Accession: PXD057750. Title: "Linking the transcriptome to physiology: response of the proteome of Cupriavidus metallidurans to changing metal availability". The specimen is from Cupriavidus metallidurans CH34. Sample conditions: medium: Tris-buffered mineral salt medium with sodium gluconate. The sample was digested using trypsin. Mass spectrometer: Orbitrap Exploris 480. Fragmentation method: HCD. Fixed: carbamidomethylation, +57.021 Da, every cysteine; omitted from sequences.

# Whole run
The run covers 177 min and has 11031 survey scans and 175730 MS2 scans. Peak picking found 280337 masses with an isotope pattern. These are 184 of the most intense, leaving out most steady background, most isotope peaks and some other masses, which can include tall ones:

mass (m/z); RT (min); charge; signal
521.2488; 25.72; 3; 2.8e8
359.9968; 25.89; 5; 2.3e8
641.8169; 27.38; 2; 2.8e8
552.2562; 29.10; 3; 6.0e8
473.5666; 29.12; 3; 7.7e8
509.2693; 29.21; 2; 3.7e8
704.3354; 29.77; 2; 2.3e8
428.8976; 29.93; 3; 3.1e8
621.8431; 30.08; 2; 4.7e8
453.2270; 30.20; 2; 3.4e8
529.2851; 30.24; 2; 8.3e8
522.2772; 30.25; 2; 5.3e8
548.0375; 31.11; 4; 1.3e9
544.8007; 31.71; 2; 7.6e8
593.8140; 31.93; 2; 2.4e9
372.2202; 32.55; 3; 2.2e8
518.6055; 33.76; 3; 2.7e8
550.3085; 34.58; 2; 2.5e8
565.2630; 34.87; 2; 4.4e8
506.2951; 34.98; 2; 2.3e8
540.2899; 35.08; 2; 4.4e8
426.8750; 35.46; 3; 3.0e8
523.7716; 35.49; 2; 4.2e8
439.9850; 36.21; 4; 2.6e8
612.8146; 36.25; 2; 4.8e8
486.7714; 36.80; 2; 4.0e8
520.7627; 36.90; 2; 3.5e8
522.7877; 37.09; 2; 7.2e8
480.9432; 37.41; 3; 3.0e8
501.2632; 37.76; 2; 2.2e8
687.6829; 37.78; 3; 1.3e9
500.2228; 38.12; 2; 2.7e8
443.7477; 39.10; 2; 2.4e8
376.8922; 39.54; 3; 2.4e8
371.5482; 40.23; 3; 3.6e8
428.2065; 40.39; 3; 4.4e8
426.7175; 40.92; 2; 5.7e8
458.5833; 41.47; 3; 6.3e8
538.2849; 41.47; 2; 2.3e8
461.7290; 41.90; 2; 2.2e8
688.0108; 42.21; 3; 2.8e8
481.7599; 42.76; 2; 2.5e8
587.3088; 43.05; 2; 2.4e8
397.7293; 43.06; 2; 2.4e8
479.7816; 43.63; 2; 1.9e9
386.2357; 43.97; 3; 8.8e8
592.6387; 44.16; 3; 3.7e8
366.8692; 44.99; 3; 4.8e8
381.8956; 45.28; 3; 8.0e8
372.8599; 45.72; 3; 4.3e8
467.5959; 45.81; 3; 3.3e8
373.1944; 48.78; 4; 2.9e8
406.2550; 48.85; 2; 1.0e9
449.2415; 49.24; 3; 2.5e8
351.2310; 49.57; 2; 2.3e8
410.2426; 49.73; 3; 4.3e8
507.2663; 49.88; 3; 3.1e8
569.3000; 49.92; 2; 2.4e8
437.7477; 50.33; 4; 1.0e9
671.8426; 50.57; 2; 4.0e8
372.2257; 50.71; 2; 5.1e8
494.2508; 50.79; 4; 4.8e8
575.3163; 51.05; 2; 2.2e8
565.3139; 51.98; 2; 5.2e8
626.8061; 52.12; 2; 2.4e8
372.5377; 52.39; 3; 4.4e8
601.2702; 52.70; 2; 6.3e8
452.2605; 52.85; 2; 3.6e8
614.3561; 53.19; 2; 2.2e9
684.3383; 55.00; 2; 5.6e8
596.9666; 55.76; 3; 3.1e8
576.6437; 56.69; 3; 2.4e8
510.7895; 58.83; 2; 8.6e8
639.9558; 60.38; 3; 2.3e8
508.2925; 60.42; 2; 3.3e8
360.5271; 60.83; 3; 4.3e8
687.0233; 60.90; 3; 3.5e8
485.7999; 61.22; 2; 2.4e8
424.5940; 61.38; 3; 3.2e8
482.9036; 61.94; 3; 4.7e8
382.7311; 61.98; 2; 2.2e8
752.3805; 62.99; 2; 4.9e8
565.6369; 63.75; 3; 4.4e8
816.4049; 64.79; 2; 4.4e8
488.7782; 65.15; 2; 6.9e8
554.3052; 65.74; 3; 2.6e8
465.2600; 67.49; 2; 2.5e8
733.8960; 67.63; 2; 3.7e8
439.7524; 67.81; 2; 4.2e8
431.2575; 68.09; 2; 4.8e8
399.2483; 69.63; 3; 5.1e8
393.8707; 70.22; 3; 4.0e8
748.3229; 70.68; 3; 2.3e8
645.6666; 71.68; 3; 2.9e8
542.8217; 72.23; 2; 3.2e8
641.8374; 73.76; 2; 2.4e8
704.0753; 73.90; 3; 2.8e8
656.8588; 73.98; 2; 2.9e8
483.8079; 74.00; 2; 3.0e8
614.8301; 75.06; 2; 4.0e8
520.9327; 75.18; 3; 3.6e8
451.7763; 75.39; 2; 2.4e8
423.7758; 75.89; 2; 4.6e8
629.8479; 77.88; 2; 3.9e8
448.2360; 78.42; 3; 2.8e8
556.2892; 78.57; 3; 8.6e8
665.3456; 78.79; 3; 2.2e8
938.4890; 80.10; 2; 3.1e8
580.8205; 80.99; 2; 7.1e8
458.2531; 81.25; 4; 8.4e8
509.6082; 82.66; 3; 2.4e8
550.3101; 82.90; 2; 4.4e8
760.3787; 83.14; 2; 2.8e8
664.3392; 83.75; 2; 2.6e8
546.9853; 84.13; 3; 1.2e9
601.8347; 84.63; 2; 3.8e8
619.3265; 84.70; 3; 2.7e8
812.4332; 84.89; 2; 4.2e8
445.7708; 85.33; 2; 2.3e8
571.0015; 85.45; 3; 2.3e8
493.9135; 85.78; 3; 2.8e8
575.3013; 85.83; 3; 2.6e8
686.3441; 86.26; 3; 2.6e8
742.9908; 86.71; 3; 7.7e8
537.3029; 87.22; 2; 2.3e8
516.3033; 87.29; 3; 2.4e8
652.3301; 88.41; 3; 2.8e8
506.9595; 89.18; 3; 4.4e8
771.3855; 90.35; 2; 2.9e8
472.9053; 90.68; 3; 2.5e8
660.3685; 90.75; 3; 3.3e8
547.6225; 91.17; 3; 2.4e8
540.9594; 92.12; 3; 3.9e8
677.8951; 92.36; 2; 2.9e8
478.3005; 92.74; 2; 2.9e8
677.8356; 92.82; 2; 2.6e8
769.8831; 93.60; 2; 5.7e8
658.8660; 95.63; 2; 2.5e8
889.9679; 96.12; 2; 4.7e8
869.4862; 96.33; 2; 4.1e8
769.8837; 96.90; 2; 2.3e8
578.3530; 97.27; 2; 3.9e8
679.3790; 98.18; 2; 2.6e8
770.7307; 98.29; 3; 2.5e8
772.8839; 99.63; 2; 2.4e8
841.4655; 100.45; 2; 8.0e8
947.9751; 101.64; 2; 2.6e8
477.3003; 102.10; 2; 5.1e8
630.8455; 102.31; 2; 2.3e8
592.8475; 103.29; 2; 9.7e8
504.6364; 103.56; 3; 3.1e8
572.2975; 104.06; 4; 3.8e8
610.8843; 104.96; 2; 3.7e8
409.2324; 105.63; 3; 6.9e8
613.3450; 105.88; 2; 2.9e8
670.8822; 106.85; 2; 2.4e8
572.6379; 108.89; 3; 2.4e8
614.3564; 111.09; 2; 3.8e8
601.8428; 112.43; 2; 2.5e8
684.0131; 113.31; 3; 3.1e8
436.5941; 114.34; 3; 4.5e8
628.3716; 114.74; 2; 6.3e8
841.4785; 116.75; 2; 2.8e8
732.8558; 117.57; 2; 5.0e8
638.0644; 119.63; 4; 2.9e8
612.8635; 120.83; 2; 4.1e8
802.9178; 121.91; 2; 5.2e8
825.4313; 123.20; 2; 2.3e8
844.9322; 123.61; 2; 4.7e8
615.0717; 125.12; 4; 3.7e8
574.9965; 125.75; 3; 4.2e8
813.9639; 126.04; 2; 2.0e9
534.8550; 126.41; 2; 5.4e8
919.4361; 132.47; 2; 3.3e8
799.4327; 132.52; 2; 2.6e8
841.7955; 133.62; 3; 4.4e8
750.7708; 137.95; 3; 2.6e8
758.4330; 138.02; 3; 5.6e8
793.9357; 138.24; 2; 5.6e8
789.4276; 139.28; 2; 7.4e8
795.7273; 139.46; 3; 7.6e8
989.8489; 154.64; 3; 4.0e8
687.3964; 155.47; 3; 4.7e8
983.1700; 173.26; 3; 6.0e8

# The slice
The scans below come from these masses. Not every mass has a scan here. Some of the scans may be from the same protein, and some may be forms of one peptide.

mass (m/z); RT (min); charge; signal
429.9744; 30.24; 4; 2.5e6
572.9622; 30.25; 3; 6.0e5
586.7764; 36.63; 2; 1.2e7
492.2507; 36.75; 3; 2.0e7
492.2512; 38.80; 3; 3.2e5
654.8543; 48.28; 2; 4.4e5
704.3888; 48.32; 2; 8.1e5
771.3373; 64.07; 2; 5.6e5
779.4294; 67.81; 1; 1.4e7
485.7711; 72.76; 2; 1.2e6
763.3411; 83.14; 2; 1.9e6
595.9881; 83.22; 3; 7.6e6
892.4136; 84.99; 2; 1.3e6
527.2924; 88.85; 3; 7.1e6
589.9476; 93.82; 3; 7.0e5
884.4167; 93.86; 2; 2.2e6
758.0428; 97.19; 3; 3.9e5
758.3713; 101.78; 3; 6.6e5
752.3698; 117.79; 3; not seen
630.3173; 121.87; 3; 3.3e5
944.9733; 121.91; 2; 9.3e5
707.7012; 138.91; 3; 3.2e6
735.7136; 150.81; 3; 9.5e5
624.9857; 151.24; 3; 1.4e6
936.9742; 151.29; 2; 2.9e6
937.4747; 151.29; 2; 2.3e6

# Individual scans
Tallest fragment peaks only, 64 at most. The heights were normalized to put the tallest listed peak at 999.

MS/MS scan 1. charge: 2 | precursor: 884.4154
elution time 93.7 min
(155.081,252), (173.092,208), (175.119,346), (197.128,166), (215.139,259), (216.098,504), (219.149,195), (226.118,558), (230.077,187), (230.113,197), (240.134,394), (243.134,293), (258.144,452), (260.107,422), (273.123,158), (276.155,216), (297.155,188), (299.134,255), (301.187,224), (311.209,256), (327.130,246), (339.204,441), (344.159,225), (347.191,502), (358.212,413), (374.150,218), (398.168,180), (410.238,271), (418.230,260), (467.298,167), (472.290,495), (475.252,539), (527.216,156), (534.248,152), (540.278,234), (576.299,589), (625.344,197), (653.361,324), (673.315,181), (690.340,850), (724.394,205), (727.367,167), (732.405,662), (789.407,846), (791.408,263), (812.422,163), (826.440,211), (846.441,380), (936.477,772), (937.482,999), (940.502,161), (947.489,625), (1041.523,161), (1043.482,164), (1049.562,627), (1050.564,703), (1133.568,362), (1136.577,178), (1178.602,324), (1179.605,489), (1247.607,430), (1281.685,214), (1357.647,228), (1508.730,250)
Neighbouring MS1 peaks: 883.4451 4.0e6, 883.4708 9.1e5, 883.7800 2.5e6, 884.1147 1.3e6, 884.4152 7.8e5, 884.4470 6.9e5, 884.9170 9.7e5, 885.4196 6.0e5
Leading candidate: MQNFNWTNPYPTVR (99%)
Source protein: Glutathione hydrolase proenzyme (ggt, Q1LQ68)
Interpreted peaks: {"y6": 732.405, "y8": 947.489, "y4": 472.290, "y10": 1247.607, "b2": 260.107, "y3-NH3": 358.212, "y7": 846.441, "y9": 1133.568, "y1": 175.119, "y12": 1508.730, "b3": 374.150}
Likely interfering peptide: GEKPGAIASQTSDNLELFVNTGAAEK, 3+, precursor 883.11. Ions: y2 276.155, y3 347.191, y4 418.230, y5 475.252, b6 540.278, y6 576.299, b7 653.361, y7 690.340, b8 724.394, y8 789.407, y9 936.477, y10 1049.562, y11 1178.602

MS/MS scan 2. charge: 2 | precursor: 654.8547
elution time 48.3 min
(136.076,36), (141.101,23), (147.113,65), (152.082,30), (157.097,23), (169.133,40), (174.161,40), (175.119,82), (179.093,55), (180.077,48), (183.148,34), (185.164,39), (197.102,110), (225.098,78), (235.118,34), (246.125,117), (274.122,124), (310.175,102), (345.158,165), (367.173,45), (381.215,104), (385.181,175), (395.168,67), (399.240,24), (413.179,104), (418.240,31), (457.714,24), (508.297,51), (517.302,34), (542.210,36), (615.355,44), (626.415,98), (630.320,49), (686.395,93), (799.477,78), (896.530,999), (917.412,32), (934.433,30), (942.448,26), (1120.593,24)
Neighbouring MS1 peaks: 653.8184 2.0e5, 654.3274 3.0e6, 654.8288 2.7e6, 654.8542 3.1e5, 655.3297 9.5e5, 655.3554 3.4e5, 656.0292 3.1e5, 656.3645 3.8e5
Leading candidate: STSHPLAAQAGLR (99%)
Source protein: Glutathione hydrolase proenzyme (ggt, Q1LQ68)
Interpreted peaks: {"y9": 896.530, "a4": 385.181, "int SH-CO": 197.102, "b4": 413.179, "y7": 686.395, "y1": 175.119, "y8": 799.477, "int SH": 225.098, "b4-H2O": 395.168, "y6": 615.355, "y10^2": 517.302, "int HP": 235.118}

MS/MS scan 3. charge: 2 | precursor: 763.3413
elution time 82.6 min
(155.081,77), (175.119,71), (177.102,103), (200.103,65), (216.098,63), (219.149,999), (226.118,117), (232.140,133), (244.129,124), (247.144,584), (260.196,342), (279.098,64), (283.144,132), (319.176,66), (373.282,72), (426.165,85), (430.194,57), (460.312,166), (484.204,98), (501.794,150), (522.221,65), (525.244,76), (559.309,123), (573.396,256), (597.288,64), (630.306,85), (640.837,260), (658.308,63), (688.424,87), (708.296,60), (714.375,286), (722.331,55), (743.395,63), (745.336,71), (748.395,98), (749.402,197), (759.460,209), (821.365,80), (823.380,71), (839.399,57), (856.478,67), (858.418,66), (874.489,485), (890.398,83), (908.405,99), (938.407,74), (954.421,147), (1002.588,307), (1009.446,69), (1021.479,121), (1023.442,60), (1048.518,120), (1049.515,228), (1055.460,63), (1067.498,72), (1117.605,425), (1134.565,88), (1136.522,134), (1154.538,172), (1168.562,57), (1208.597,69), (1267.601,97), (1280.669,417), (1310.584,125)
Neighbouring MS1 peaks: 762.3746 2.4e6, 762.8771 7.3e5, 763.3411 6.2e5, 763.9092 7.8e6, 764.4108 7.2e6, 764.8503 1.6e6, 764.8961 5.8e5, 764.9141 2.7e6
Leading candidate: SQPGFADTFMPN(+0.98)GR (80%); other (20%)
Source protein: Glutathione hydrolase proenzyme (ggt, Q1LQ68), if the peptide is right
Interpreted peaks: {"y2": 232.140, "y12": 1310.584, "y8": 938.407, "y7": 823.380, "y1": 175.119, "y9": 1009.446, "b2": 216.098, "y6": 722.331}

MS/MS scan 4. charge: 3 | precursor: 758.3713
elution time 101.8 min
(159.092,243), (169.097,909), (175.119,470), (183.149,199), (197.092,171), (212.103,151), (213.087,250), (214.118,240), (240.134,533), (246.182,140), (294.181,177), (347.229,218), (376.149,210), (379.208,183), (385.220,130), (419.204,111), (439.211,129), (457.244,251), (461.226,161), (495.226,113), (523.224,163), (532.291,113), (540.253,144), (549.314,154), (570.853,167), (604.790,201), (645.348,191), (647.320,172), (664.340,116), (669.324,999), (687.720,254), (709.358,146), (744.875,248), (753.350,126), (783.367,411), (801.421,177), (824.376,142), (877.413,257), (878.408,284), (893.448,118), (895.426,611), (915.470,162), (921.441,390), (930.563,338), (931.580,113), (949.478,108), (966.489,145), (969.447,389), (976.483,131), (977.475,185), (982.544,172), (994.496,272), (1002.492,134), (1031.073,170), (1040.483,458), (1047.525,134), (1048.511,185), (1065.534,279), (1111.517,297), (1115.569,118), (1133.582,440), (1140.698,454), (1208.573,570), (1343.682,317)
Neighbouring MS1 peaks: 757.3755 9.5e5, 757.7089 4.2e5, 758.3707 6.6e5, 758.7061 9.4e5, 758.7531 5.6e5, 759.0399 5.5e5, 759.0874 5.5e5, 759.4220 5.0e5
Leading candidate: QLHGLN(+0.98)SSGVAPAAWNPDYFK (98%)
Source protein: Glutathione hydrolase proenzyme (ggt, Q1LQ68)
Interpreted peaks: {"y5": 669.324, "int AP": 169.097, "b9": 895.426, "y10": 1208.573, "int APA": 240.134, "y8": 1040.483, "y6": 783.367, "y7": 969.447, "y9": 1111.517, "b9-NH3": 878.408, "b11": 1065.534, "b10": 994.496, "b9-H2O": 877.413, "y3": 457.244, "int PD": 213.087, "immonium W": 159.092, "int PDY": 376.149, "y10^2": 604.790, "b10-NH3": 977.475, "b11-NH3": 1048.511, "b3": 379.208, "y2": 294.181, "b6-NH3": 647.320, "b5": 549.314, "int NP": 212.103, "int PAAWN": 540.253, "b11-H2O": 1047.525, "b10-H2O": 976.483, "b9-H2O^2": 439.211, "y14-NH3^2": 753.350, "b6": 664.340, "b5-NH3": 532.291, "b4-NH3": 419.204}

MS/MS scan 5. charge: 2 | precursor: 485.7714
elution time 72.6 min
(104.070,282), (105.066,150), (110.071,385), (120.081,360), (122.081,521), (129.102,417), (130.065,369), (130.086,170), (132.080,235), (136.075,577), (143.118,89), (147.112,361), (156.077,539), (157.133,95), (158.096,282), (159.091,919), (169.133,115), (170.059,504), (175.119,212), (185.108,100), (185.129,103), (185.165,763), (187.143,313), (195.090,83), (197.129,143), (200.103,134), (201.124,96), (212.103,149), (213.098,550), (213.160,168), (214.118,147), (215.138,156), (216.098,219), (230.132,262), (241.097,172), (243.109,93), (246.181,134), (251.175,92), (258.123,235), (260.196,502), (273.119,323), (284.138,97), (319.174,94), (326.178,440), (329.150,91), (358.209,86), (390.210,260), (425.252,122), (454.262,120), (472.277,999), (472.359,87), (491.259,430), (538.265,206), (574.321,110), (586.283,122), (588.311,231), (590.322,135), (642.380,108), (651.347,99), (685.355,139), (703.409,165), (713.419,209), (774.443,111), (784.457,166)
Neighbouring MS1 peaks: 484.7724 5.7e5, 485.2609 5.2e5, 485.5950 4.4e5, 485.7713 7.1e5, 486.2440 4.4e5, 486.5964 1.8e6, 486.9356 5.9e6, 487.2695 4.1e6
Leading candidate: WAAAVPDLK (99%)
Source protein: Glutathione hydrolase proenzyme (ggt, Q1LQ68)
Interpreted peaks: {"y4": 472.277, "immonium W": 159.091, "y2": 260.196, "y1-H2O": 129.102, "y1": 147.112, "a2": 230.132, "b2": 258.123, "y7": 713.419, "y1-NH3": 130.086, "y8": 784.457, "int AAA": 214.118, "y4-H2O": 454.262, "y6": 642.380}

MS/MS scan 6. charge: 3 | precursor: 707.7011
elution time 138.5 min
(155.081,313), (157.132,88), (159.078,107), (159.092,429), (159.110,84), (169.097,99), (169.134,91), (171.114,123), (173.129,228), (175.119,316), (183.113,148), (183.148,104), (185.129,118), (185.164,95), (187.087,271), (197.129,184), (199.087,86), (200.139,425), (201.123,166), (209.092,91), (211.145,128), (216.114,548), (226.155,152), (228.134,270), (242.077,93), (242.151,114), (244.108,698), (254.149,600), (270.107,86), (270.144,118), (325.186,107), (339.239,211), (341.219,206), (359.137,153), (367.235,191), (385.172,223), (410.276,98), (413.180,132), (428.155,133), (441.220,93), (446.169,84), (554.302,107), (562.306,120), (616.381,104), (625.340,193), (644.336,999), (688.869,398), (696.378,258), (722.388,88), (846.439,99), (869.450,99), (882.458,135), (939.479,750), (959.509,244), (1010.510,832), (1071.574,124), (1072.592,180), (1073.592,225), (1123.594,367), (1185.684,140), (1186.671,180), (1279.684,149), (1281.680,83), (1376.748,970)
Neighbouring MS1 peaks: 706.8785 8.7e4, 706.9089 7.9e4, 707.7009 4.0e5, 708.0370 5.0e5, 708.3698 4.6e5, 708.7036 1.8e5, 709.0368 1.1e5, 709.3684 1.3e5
Leading candidate: GWDSVTVPGVIAGWAALHER (99%)
Source protein: Glutathione hydrolase proenzyme (ggt, Q1LQ68)
Interpreted peaks: {"y13": 1376.748, "y9": 1010.510, "y8": 939.479, "b2": 244.108, "int VPG": 254.149, "a2": 216.114, "immonium W": 159.092, "y13^2": 688.869, "y10": 1123.594, "y1": 175.119, "int PG": 155.081, "y6": 696.378, "int VT-CO": 173.129, "int GVIA": 341.219, "y5": 625.340, "int PGVI": 367.235, "int VP": 197.129, "int VT": 201.123, "b3": 359.137, "y12": 1279.684, "int VT-H2O": 183.113, "y7": 882.458, "b4-H2O": 428.155, "y10^2": 562.306, "int IA": 185.129, "int IAG": 242.151, "y4": 554.302, "y3": 441.220, "int VP-CO": 169.134, "int IA-CO": 157.132, "b4": 446.169}

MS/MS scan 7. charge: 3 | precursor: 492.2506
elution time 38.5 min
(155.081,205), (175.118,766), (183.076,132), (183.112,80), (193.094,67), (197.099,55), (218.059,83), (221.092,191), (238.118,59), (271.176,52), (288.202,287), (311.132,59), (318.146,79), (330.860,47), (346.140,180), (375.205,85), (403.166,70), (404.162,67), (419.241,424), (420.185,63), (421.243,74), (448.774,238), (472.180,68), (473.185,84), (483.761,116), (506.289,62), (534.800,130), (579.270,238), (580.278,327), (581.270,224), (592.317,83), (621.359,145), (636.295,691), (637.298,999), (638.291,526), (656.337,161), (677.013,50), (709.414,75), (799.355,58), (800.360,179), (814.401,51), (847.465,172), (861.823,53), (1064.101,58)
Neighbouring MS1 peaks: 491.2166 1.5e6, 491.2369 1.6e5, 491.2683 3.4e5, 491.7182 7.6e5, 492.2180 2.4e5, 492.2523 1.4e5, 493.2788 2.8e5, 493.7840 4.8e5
Leading candidate: YGADGN(+0.98)GLANRPIR (98%)
Source protein: Glutathione hydrolase proenzyme (ggt, Q1LQ68)
Interpreted peaks: {"y1": 175.118, "y2": 288.202, "y8^2": 448.774, "b2": 221.092, "y13^2": 656.337, "y10^2": 534.800, "y11^2": 592.317, "y6-NH3": 709.414, "a2": 193.094, "y9^2": 506.289, "y2-NH3": 271.176}

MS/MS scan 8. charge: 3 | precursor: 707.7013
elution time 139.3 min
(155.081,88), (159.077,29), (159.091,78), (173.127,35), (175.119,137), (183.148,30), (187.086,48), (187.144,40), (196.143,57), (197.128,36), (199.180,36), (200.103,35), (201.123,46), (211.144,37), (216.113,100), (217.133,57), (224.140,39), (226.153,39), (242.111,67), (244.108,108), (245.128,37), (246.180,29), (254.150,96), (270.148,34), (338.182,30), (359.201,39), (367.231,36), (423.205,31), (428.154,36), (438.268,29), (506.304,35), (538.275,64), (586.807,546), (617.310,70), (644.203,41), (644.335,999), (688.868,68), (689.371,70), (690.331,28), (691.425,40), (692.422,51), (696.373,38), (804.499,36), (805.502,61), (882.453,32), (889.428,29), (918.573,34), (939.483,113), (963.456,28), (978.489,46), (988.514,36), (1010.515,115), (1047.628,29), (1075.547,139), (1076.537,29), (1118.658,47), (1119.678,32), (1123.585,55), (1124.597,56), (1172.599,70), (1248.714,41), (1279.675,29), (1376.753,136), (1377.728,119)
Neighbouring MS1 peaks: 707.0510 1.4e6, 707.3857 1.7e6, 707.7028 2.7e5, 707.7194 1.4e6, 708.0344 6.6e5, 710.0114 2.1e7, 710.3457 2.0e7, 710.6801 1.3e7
The same precursor as scan 6. Shared peaks include scan 6's y6, y7, y8, y9, y10, y12, y13 and y13^2.
Leading candidate: GWDSVTVPGVIAGWAALHER (90%)
Source protein: Glutathione hydrolase proenzyme (ggt, Q1LQ68)
Interpreted peaks: {"y1": 175.119, "y13": 1376.753, "y9": 1010.515, "y8": 939.483, "b2": 244.108, "a2": 216.113, "int VPG": 254.150, "immonium W": 159.091, "y13^2 13C": 689.371, "y13^2": 688.868, "y10 13C": 1124.597, "y10": 1123.585, "y6": 696.373, "int PGVI": 367.231, "b4-H2O": 428.154, "y7": 882.453, "y3-H2O": 423.205, "y12": 1279.675, "int PGVIA": 438.268}

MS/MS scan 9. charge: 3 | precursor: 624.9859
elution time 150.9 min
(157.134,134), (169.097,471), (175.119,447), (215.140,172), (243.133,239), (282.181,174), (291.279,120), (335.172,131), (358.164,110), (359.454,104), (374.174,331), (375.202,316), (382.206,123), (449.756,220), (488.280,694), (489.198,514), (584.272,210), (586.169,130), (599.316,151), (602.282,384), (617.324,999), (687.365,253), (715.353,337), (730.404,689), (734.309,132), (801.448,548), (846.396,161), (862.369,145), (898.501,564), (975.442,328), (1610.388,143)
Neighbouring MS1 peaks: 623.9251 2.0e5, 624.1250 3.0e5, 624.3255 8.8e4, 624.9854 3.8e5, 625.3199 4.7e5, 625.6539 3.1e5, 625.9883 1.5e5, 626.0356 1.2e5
Leading candidate: LPFEDLMEPAIEIAER (99%)
Source protein: Glutathione hydrolase proenzyme (ggt, Q1LQ68)
Interpreted peaks: {"y5": 617.324, "y4": 488.280, "y6": 730.404, "y8": 898.501, "y7": 801.448, "int PFED": 489.198, "int PA": 169.097, "y1": 175.119, "b5": 602.282, "b6": 715.353, "int PFE": 374.174, "b8": 975.442, "y3": 375.202, "int IE": 243.133, "y8^2": 449.756, "b5-H2O": 584.272, "int PAI": 282.181, "int IE-CO": 215.140, "b7": 846.396, "y5-H2O": 599.316}

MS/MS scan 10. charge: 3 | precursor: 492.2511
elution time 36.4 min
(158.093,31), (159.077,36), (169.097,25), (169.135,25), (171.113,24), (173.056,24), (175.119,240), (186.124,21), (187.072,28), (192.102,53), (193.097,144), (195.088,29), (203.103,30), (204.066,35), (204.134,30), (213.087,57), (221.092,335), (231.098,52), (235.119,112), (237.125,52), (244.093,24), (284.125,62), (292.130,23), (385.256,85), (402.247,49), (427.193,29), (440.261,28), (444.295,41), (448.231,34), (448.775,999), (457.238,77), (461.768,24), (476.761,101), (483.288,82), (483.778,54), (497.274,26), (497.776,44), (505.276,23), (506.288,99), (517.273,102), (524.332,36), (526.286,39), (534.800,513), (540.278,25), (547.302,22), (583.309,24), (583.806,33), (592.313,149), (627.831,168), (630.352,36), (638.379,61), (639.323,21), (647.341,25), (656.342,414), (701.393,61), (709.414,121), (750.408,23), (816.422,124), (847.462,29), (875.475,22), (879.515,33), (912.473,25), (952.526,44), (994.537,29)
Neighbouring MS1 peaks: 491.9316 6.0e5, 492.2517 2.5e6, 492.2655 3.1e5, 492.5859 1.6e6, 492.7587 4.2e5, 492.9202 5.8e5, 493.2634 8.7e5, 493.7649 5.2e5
The same precursor as scan 7, but 2 min earlier. The peaks in common include that scan's b2, y1, y8^2, y9^2, y10^2, y11^2 and y13^2.
Leading candidate: YGADGN(+0.98)GLANRPIR (99%)
Source protein: Glutathione hydrolase proenzyme (ggt, Q1LQ68)
Interpreted peaks: {"y8^2": 448.775, "y10^2": 534.800, "y13^2": 656.342, "b2": 221.092, "y1": 175.119, "y12^2": 627.831, "y11^2": 592.313, "a2": 193.097, "y6-NH3": 709.414, "y9^2": 506.288, "y3": 385.256, "y5-NH3": 638.379, "y9-NH3^2": 497.776, "y10-NH3^2": 526.286, "y4-NH3": 524.332, "int AD-CO": 159.077, "y11-H2O^2 13C": 583.806, "y8-NH3": 879.515, "y1-NH3": 158.093, "y9-NH3": 994.537, "y8-NH3^2": 440.261, "int AD": 187.072, "y13-H2O^2": 647.341, "int GL": 171.113, "y11-H2O^2": 583.309, "int DG": 173.056, "int GAD": 244.093, "b3": 292.130}

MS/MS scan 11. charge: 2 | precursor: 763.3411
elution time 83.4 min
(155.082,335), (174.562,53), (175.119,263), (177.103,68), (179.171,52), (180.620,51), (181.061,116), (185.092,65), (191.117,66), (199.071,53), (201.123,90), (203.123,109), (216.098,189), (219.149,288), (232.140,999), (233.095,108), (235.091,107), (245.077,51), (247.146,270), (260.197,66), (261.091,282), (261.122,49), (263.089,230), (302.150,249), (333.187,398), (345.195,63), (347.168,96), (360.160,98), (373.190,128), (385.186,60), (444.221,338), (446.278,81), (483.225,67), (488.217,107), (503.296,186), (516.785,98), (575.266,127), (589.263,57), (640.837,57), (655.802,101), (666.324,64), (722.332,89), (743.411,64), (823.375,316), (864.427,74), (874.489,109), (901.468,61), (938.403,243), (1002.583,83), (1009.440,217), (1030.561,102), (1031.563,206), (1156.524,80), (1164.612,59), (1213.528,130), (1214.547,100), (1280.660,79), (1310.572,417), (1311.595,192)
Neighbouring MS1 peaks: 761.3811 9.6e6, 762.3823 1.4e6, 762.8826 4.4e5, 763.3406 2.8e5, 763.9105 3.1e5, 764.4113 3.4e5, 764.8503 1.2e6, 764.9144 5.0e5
Leading candidate: SQPGFADTFMPN(+0.98)GR (99%)
Source protein: Glutathione hydrolase proenzyme (ggt, Q1LQ68)
Interpreted peaks: {"y2": 232.140, "y12": 1310.572, "y4": 444.221, "int PG": 155.082, "y7": 823.375, "y1": 175.119, "int PGF": 302.150, "y8": 938.403, "y9": 1009.440, "b2": 216.098, "y11": 1213.528, "int PGFA": 373.190, "y5": 575.266, "int PGFAD": 488.217, "y12^2": 655.802, "y3": 347.168, "y6": 722.332, "y10": 1156.524, "int PGFADT": 589.263, "b2-NH3": 199.071}

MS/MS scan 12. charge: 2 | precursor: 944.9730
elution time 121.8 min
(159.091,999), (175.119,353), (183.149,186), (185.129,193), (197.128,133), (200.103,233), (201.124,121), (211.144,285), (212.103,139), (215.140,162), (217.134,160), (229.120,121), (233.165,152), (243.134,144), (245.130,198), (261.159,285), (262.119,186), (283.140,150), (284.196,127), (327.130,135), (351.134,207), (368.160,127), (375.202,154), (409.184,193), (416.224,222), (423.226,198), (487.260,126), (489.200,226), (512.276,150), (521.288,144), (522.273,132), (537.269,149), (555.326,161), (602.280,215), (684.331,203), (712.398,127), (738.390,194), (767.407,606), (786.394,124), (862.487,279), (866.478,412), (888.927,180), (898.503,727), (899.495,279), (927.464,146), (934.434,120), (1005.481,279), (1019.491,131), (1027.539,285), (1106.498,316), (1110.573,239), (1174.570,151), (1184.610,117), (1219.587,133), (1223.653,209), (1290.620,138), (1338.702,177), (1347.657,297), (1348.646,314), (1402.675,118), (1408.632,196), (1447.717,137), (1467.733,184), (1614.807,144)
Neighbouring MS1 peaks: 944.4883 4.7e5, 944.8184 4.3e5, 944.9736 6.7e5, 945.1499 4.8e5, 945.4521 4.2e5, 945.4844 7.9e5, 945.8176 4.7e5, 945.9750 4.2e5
Against scan 9, this peptide measures about 16.00 Da heavier. Shared peaks include scan 9's b5, y1, y3 and y8.
Leading candidate: LPFEDLM(+15.99)EPAIEIAER (99%)
Source protein: Glutathione hydrolase proenzyme (ggt, Q1LQ68)
Interpreted peaks: {"y8": 898.503, "y1": 175.119, "y9": 1027.539, "b2": 211.144, "y10-CH4SO": 1110.573, "b5": 602.280, "y11-CH4SO": 1223.653, "a2": 183.149, "y13-CH4SO": 1467.733, "y3": 375.202, "y10": 1174.570, "y14-CH4SO": 1614.807, "y6-H2O": 712.398, "b4": 487.260, "y12": 1402.675}

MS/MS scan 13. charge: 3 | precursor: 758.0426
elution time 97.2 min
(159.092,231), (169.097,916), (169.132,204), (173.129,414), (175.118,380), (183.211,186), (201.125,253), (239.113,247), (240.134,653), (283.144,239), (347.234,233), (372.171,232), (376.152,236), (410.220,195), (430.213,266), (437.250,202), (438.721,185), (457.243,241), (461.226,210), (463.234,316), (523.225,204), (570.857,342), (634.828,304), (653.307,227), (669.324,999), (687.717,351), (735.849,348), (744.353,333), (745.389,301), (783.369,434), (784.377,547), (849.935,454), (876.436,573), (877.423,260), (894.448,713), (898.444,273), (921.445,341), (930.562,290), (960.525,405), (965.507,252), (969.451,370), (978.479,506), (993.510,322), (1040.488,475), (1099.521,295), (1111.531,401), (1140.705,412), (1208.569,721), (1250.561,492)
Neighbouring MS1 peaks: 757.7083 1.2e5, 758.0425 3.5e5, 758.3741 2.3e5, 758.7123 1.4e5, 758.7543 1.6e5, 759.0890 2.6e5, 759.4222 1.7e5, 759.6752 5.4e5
Compared with scan 4, the neutral mass is about 0.99 Da lighter. Recurring here: that scan's y3, y5, y6, y7, y8, y9 and y10. Moved by the same mass: scan 4's b9 to 894.448, b10 to 993.510.
Leading candidate: QLHGLNSSGVAPAAWNPDYFK (90%)
Source protein: Glutathione hydrolase proenzyme (ggt, Q1LQ68)
Interpreted peaks: {"y5": 669.324, "y10": 1208.569, "b9": 894.448, "int APA": 240.134, "b9-H2O": 876.436, "y8": 1040.488, "y6": 783.369, "y9": 1111.531, "y7": 969.451, "b10": 993.510, "b15^2": 745.389, "b9-NH3": 877.423, "y3": 457.243, "int PDY": 376.152, "int AWN": 372.171, "immonium W": 159.092, "b9-H2O^2": 438.721}

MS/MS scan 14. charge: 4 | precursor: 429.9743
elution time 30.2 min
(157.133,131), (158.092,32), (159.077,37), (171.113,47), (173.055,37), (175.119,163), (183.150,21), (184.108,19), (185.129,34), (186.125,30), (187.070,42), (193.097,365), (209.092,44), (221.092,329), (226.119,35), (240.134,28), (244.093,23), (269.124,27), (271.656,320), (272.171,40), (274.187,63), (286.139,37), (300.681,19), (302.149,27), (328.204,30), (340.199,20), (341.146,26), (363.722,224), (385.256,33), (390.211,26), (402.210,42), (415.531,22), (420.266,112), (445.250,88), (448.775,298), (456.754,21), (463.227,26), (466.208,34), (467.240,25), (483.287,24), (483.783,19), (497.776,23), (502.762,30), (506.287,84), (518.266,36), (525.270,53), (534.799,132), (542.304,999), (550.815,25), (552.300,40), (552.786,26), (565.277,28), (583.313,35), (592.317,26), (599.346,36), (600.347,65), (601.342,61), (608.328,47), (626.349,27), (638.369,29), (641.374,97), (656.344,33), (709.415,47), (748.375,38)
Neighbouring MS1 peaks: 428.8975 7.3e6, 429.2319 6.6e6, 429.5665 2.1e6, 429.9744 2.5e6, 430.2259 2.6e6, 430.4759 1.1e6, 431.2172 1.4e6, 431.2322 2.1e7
Relative to scan 10, the neutral mass is about 242.14 Da heavier. Recurring here: scan 10's y1, y3, y8^2, y9^2, y10^2, y11^2 and y13^2. Moved by the same mass: that scan's b2 to 463.227 (b4 here).
Leading candidate: NKYGADGN(+0.98)GLANRPIR (99%)
Source protein: Glutathione hydrolase proenzyme (ggt, Q1LQ68)
Interpreted peaks: {"y8^2": 448.775, "y6^2": 363.722, "y1": 175.119, "y10^2": 534.799, "y7^2": 420.266, "y9^2": 506.287, "y6-NH3": 709.415, "int N(+0.98)GL": 286.139, "b2-NH3": 226.119, "y11-H2O^2": 583.313, "y3": 385.256, "y13^2": 656.344, "y1-NH3": 158.092, "y5^2": 328.204, "y5-NH3": 638.369, "y11^2": 592.317, "b4": 463.227, "int GAD": 244.093, "y9-NH3^2": 497.776}

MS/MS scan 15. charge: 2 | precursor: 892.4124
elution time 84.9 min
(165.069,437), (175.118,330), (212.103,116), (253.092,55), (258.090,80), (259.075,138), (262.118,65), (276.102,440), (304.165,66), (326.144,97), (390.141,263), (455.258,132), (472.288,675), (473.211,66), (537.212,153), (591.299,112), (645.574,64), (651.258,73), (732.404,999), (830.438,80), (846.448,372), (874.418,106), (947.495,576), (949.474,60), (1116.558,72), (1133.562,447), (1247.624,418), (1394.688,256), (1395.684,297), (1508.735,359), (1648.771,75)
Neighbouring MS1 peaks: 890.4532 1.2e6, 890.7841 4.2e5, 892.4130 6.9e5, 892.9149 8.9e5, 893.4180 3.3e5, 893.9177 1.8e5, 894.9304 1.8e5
Compared with scan 1, the neutral mass is about 15.99 Da heavier. Shared peaks include that scan's y1, y4, y6, y7, y8, y9, y10 and y12. Moved by the same mass: scan 1's b2 to 276.102, b3 to 390.141.
Leading candidate: M(+15.99)QNFNWTNPYPTVR (99%)
Source protein: Glutathione hydrolase proenzyme (ggt, Q1LQ68)
Interpreted peaks: {"y6": 732.404, "y4": 472.288, "y8": 947.495, "y9": 1133.562, "b2": 276.102, "y10": 1247.624, "y7": 846.448, "y12": 1508.735, "y1": 175.118, "y11 13C": 1395.684, "b3": 390.141, "y11": 1394.688, "b4": 537.212, "b2-NH3": 259.075, "y4-NH3": 455.258, "b2-CH4SO": 212.103, "b3-CH4SO": 326.144, "b2-H2O": 258.090, "b5": 651.258, "y9-NH3": 1116.558, "b4-CH4SO": 473.211, "int NF": 262.118}

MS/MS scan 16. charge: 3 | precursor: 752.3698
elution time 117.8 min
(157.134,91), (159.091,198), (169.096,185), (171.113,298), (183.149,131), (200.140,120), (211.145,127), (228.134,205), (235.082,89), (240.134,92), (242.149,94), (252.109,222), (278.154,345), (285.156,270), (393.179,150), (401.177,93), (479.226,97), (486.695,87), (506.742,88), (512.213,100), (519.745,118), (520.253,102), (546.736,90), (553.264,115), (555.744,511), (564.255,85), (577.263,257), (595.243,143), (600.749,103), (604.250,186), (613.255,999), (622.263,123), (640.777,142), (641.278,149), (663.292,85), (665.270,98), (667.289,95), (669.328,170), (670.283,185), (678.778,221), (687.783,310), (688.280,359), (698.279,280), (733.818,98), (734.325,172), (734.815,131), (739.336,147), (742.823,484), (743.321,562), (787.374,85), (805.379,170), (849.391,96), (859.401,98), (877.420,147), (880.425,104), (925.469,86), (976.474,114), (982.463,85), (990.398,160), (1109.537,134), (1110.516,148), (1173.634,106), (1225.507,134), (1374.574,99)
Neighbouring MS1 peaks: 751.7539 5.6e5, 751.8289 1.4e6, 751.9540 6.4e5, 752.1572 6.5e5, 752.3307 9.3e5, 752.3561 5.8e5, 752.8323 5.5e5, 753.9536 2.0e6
Compared with scan 13, this peptide measures about 17.02 Da lighter. Shared peaks include that scan's y5. Moved by the same mass: that scan's b9 to 877.420, b10 to 976.474.
Leading candidate: (-17.03)-QLHGLNSSGVAPAAWNPDYFK (60%); other (40%)
Source protein: Glutathione hydrolase proenzyme (ggt, Q1LQ68), if the peptide is right
Interpreted peaks: {"immonium W": 159.091, "y5": 669.328, "y15^2": 805.379, "b9": 877.420, "b10": 976.474, "b9-H2O": 859.401}

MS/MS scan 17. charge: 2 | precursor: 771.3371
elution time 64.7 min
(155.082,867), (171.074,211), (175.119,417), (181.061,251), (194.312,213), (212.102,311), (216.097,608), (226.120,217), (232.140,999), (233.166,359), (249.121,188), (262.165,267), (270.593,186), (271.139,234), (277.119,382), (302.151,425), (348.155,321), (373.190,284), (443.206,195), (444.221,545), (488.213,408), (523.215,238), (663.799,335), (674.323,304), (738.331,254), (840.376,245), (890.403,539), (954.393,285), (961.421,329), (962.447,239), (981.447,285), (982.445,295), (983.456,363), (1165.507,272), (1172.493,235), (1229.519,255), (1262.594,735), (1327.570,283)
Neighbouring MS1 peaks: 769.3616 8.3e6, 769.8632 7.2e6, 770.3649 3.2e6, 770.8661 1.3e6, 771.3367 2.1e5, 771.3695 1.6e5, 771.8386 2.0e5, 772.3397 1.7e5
Against scan 11, this peptide measures about 15.99 Da heavier. Recurring here: that scan's b2, y1, y2 and y4. Moved by the same mass, divided by the ion's charge: scan 11's y6 to 738.331, y8 to 954.393, y10 to 1172.493, y11 to 1229.519, y12^2 to 663.799.
Leading candidate: SQPGFADTFM(+15.99)PN(+0.98)GR (99%)
Source protein: Glutathione hydrolase proenzyme (ggt, Q1LQ68)
Interpreted peaks: {"y2": 232.140, "b2": 216.097, "y4": 444.221, "y8-CH4SO": 890.403, "int PGF": 302.151, "y1": 175.119, "int PGFAD": 488.213, "y12^2": 663.799, "y6-CH4SO": 674.323, "y8": 954.393, "y11": 1229.519, "y6": 738.331, "y10": 1172.493}

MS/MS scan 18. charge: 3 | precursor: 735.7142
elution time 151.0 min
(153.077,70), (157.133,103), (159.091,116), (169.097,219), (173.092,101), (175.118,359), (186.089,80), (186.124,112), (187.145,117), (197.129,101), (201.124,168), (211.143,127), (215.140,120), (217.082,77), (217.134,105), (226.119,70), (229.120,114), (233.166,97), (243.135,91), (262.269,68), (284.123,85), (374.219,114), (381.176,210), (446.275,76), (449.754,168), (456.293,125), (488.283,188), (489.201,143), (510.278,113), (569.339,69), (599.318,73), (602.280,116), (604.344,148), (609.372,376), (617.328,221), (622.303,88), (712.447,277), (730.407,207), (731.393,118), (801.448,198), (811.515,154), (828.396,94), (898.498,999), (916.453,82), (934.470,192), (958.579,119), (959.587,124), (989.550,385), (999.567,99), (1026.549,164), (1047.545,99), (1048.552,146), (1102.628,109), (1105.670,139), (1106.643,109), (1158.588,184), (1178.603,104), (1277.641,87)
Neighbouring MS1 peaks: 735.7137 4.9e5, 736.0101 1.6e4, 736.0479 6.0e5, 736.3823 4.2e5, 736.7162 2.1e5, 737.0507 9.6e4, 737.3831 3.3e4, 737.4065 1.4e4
Compared with scan 9, the neutral mass is about 332.18 Da heavier. The peaks in common include that scan's y1, y4, y5, y6, y7, y8 and y8^2. Moved by the same mass: scan 9's b5 to 934.470 (b8 here), b6 to 1047.545 (b9 here), b7 to 1178.603 (b10 here).
Leading candidate: FGKLPFEDLMEPAIEIAER (99%)
Source protein: Glutathione hydrolase proenzyme (ggt, Q1LQ68)
Interpreted peaks: {"y8": 898.498, "y1": 175.118, "y5": 617.328, "y6": 730.407, "y7": 801.448, "b8": 934.470, "y4": 488.283, "y10": 1158.588, "y8^2": 449.754, "int PFED": 489.201, "int PFEDL": 602.280, "b10": 1178.603, "b9": 1047.545, "b8-H2O": 916.453, "b4": 446.275, "y5-H2O": 599.318}

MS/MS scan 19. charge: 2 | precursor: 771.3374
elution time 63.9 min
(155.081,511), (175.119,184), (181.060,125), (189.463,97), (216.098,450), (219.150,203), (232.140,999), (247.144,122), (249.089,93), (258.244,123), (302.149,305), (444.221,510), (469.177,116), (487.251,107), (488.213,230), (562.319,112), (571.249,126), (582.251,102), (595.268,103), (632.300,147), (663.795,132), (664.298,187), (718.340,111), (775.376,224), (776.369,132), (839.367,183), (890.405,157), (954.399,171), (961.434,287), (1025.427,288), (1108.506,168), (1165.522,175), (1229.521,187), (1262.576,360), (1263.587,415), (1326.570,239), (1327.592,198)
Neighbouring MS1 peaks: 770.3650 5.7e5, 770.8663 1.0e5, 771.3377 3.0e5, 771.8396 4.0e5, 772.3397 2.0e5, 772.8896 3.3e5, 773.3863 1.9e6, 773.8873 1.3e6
Same precursor as scan 17. Recurring here: scan 17's b2, y1, y2, y4, y8, y11 and y12^2.
Leading candidate: SQPGFADTFM(+15.99)PN(+0.98)GR (99%)
Source protein: Glutathione hydrolase proenzyme (ggt, Q1LQ68)
Interpreted peaks: {"y2": 232.140, "int PG": 155.081, "y4": 444.221, "b2": 216.098, "y12-CH4SO 13C": 1263.587, "y12-CH4SO": 1262.576, "int PGF": 302.149, "y9": 1025.427, "y9-CH4SO": 961.434, "y12": 1326.570, "int PGFAD": 488.213, "y7-CH4SO": 775.376, "y11": 1229.521, "y12^2 13C": 664.298, "y1": 175.119, "y7": 839.367, "y11-CH4SO": 1165.522, "y8": 954.399, "y10-CH4SO": 1108.506, "y12^2": 663.795, "b6-NH3": 571.249}

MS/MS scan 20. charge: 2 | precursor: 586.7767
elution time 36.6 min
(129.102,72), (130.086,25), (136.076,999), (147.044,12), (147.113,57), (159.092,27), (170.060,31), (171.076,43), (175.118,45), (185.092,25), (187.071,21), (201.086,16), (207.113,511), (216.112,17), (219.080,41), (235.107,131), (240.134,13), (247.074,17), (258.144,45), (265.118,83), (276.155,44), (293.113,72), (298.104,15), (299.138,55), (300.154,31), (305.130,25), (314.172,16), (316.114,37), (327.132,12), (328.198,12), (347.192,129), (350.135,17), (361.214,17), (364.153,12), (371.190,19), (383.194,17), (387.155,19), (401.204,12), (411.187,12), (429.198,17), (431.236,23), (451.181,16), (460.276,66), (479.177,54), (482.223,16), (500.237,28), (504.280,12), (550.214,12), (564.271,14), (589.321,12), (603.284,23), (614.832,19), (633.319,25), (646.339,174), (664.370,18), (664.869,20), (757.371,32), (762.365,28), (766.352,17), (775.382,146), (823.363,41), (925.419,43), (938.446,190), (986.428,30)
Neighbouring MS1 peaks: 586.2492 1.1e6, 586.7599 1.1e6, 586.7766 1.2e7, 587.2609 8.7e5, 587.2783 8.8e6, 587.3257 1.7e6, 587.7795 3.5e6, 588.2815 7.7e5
Leading candidate: AYYEGEIAEK (99%)
Source protein: Glutathione hydrolase proenzyme (ggt, Q1LQ68)
Interpreted peaks: {"immonium Y": 136.076, "a2": 207.113, "y8": 938.446, "y6": 646.339, "y7": 775.382, "b2": 235.107, "y3": 347.192, "int YE-CO": 265.118, "y1-H2O": 129.102, "int YE": 293.113, "y4": 460.276, "y1": 147.113, "int YY-CO": 299.138, "int YEGE": 479.177, "y2-H2O": 258.144, "y2": 276.155, "int EGE": 316.114, "y7-H2O": 757.371, "int GEI": 300.154, "y1-NH3": 130.086, "int EG": 187.071, "int GEIA": 371.190, "int YEG": 350.135, "int EGEI": 429.198, "int AE": 201.086, "int EIA": 314.172, "int EGE-H2O": 298.104, "y5": 589.321, "int YY": 327.132}

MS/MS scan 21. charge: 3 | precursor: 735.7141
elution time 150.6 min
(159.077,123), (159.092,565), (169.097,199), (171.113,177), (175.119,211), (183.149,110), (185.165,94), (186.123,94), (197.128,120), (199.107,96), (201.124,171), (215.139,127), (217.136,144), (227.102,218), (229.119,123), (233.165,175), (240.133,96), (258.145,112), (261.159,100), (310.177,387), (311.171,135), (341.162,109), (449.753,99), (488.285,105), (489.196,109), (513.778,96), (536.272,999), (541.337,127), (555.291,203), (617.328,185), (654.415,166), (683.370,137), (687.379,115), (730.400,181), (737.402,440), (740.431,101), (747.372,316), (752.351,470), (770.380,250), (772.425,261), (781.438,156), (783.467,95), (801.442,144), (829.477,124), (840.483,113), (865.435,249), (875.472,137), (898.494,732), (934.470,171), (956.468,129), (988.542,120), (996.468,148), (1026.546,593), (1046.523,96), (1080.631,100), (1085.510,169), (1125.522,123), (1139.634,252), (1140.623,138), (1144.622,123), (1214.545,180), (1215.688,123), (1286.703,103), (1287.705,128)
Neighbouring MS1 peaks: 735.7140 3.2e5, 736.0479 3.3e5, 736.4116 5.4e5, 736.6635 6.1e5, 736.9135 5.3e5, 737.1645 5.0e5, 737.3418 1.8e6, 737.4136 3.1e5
The same precursor as scan 18 and at about the same time. Shared peaks include that scan's b8, y1, y4, y5, y6, y7, y8 and y8^2.
Leading candidate: FGKLPFEDLMEPAIEIAER (90%)
Source protein: Glutathione hydrolase proenzyme (ggt, Q1LQ68)
Interpreted peaks: {"y8": 898.494, "y1": 175.119, "y5": 617.328, "y6": 730.400, "b8": 934.470, "y7": 801.442, "y4": 488.285, "y8^2": 449.753}
Likely interfering peptide: KLAEVIEGADIFLGLSAAGVLKPEM(+15.99)VQK, 4+, precursor 736.41. Ions: b5 541.337, b6 654.415, y6 747.372, b8 840.483, b10 1026.546, b11 1139.634, b12 1286.703

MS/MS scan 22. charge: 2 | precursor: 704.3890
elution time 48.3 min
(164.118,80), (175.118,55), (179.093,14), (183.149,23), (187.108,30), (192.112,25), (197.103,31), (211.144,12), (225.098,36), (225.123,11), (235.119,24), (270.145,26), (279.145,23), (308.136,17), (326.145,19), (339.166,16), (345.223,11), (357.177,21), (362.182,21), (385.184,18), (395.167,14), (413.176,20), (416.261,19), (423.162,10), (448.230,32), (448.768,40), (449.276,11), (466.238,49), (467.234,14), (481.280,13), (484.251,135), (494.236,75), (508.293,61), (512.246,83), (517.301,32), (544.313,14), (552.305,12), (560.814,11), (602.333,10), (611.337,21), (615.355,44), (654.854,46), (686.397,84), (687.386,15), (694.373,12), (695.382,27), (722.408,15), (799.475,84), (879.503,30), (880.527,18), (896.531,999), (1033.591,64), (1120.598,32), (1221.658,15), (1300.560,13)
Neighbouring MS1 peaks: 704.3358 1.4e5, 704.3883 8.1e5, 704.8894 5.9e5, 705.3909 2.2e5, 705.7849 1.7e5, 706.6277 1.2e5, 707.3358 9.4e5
Against scan 2, this peptide measures about 99.07 Da heavier. Shared peaks include that scan's y1, y6, y7, y8, y9 and y10^2. Moved by the same mass: scan 2's b4 to 512.246 (b5 here).
Leading candidate: VSTSHPLAAQAGLR (99%)
Source protein: Glutathione hydrolase proenzyme (ggt, Q1LQ68)
Interpreted peaks: {"y9": 896.531, "a5": 484.251, "y7": 686.397, "y8": 799.475, "b5": 512.246, "b5-H2O": 494.236, "y10": 1033.591, "y1": 175.118, "y13^2": 654.854, "y6": 615.355, "y9^2": 448.768, "int SH": 225.098, "y10^2": 517.301, "int SH-CO": 197.103, "y9-NH3": 879.503, "b2": 187.108, "precursor-H2O^2": 695.382, "b3-H2O": 270.145, "int HP": 235.119, "int PL-CO": 183.149, "b4-H2O": 357.177, "y12^2": 611.337, "int STSH": 413.176, "int TSH": 326.145, "y4": 416.261, "int TSH-H2O": 308.136, "y12": 1221.658, "y5": 544.313, "y11-NH3^2": 552.305, "int PL": 211.144, "y3": 345.223, "y11^2": 560.814, "y12-H2O^2": 602.333}

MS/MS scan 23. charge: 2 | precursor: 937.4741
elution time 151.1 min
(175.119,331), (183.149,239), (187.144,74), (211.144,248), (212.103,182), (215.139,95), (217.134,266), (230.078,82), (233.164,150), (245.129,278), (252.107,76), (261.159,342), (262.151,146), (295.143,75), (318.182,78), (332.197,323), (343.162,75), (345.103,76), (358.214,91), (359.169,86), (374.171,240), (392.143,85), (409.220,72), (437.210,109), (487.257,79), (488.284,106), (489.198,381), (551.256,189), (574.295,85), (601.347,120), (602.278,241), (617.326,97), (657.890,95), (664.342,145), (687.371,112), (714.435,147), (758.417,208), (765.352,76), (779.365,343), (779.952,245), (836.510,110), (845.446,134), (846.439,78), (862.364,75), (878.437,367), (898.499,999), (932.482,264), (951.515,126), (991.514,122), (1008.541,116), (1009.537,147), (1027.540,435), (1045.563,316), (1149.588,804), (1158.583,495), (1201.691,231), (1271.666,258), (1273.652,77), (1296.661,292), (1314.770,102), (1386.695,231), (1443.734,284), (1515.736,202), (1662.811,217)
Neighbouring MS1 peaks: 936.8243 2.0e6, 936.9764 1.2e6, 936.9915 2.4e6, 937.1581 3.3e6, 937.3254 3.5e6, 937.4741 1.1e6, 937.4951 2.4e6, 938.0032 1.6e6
Leading candidate: LPFEDLMEPAIEIAER with an M+1 precursor (99%)
Source protein: Glutathione hydrolase proenzyme (ggt, Q1LQ68)
Interpreted peaks: {"y8": 898.499, "y10": 1158.583, "y9": 1027.540, "int PFED": 489.198, "y1": 175.119, "y11": 1271.666, "b2": 211.144, "b5": 602.278, "int PFE": 374.171, "a2": 183.149, "y12": 1386.695, "y14": 1662.811, "y13": 1515.736, "y9-H2O": 1009.537, "y4": 488.284, "y5": 617.326, "b3": 358.214, "int FED": 392.143, "b4": 487.257}

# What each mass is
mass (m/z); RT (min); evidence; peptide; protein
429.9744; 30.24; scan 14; NKYGADGN(+0.98)GLANRPIR; ggt
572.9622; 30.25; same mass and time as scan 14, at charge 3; NKYGADGN(+0.98)GLANRPIR; ggt
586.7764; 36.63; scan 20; AYYEGEIAEK; ggt
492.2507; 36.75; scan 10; YGADGN(+0.98)GLANRPIR; ggt
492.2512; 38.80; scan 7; YGADGN(+0.98)GLANRPIR; ggt
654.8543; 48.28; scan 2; STSHPLAAQAGLR; ggt
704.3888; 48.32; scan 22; VSTSHPLAAQAGLR; ggt
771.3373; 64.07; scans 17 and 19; SQPGFADTFM(+15.99)PN(+0.98)GR; ggt
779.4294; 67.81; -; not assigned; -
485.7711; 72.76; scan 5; WAAAVPDLK; ggt
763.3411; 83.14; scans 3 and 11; SQPGFADTFMPN(+0.98)GR; ggt
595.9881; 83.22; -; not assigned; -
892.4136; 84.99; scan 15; M(+15.99)QNFNWTNPYPTVR; ggt
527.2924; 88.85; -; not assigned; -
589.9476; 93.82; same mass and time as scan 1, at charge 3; MQNFNWTNPYPTVR; ggt
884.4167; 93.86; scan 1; MQNFNWTNPYPTVR; ggt
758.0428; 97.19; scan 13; QLHGLNSSGVAPAAWNPDYFK; ggt
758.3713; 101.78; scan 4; QLHGLN(+0.98)SSGVAPAAWNPDYFK; ggt
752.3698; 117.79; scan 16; (-17.03)-QLHGLNSSGVAPAAWNPDYFK (uncertain); ggt, if the peptide is right
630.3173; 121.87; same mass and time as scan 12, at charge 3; LPFEDLM(+15.99)EPAIEIAER; ggt
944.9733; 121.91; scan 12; LPFEDLM(+15.99)EPAIEIAER; ggt
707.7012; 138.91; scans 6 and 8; GWDSVTVPGVIAGWAALHER; ggt
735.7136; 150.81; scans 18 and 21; FGKLPFEDLMEPAIEIAER; ggt
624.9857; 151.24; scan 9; LPFEDLMEPAIEIAER; ggt
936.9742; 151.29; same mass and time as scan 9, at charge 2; LPFEDLMEPAIEIAER; ggt
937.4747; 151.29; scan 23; LPFEDLMEPAIEIAER with an M+1 precursor; ggt

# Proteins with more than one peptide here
- Scans 1, 2, 4, 5, 6, 7, 8, 9, 10, 11, 12, 13, 14, 15, 17, 18, 19, 20, 21, 22 and 23: 12 peptides of Glutathione hydrolase proenzyme (ggt, Q1LQ68). These scans cover residues 1-14, 23-36, 78-153, 165-187 and 214-223 of its 541 residues. Scans 3 and 16 may belong here too.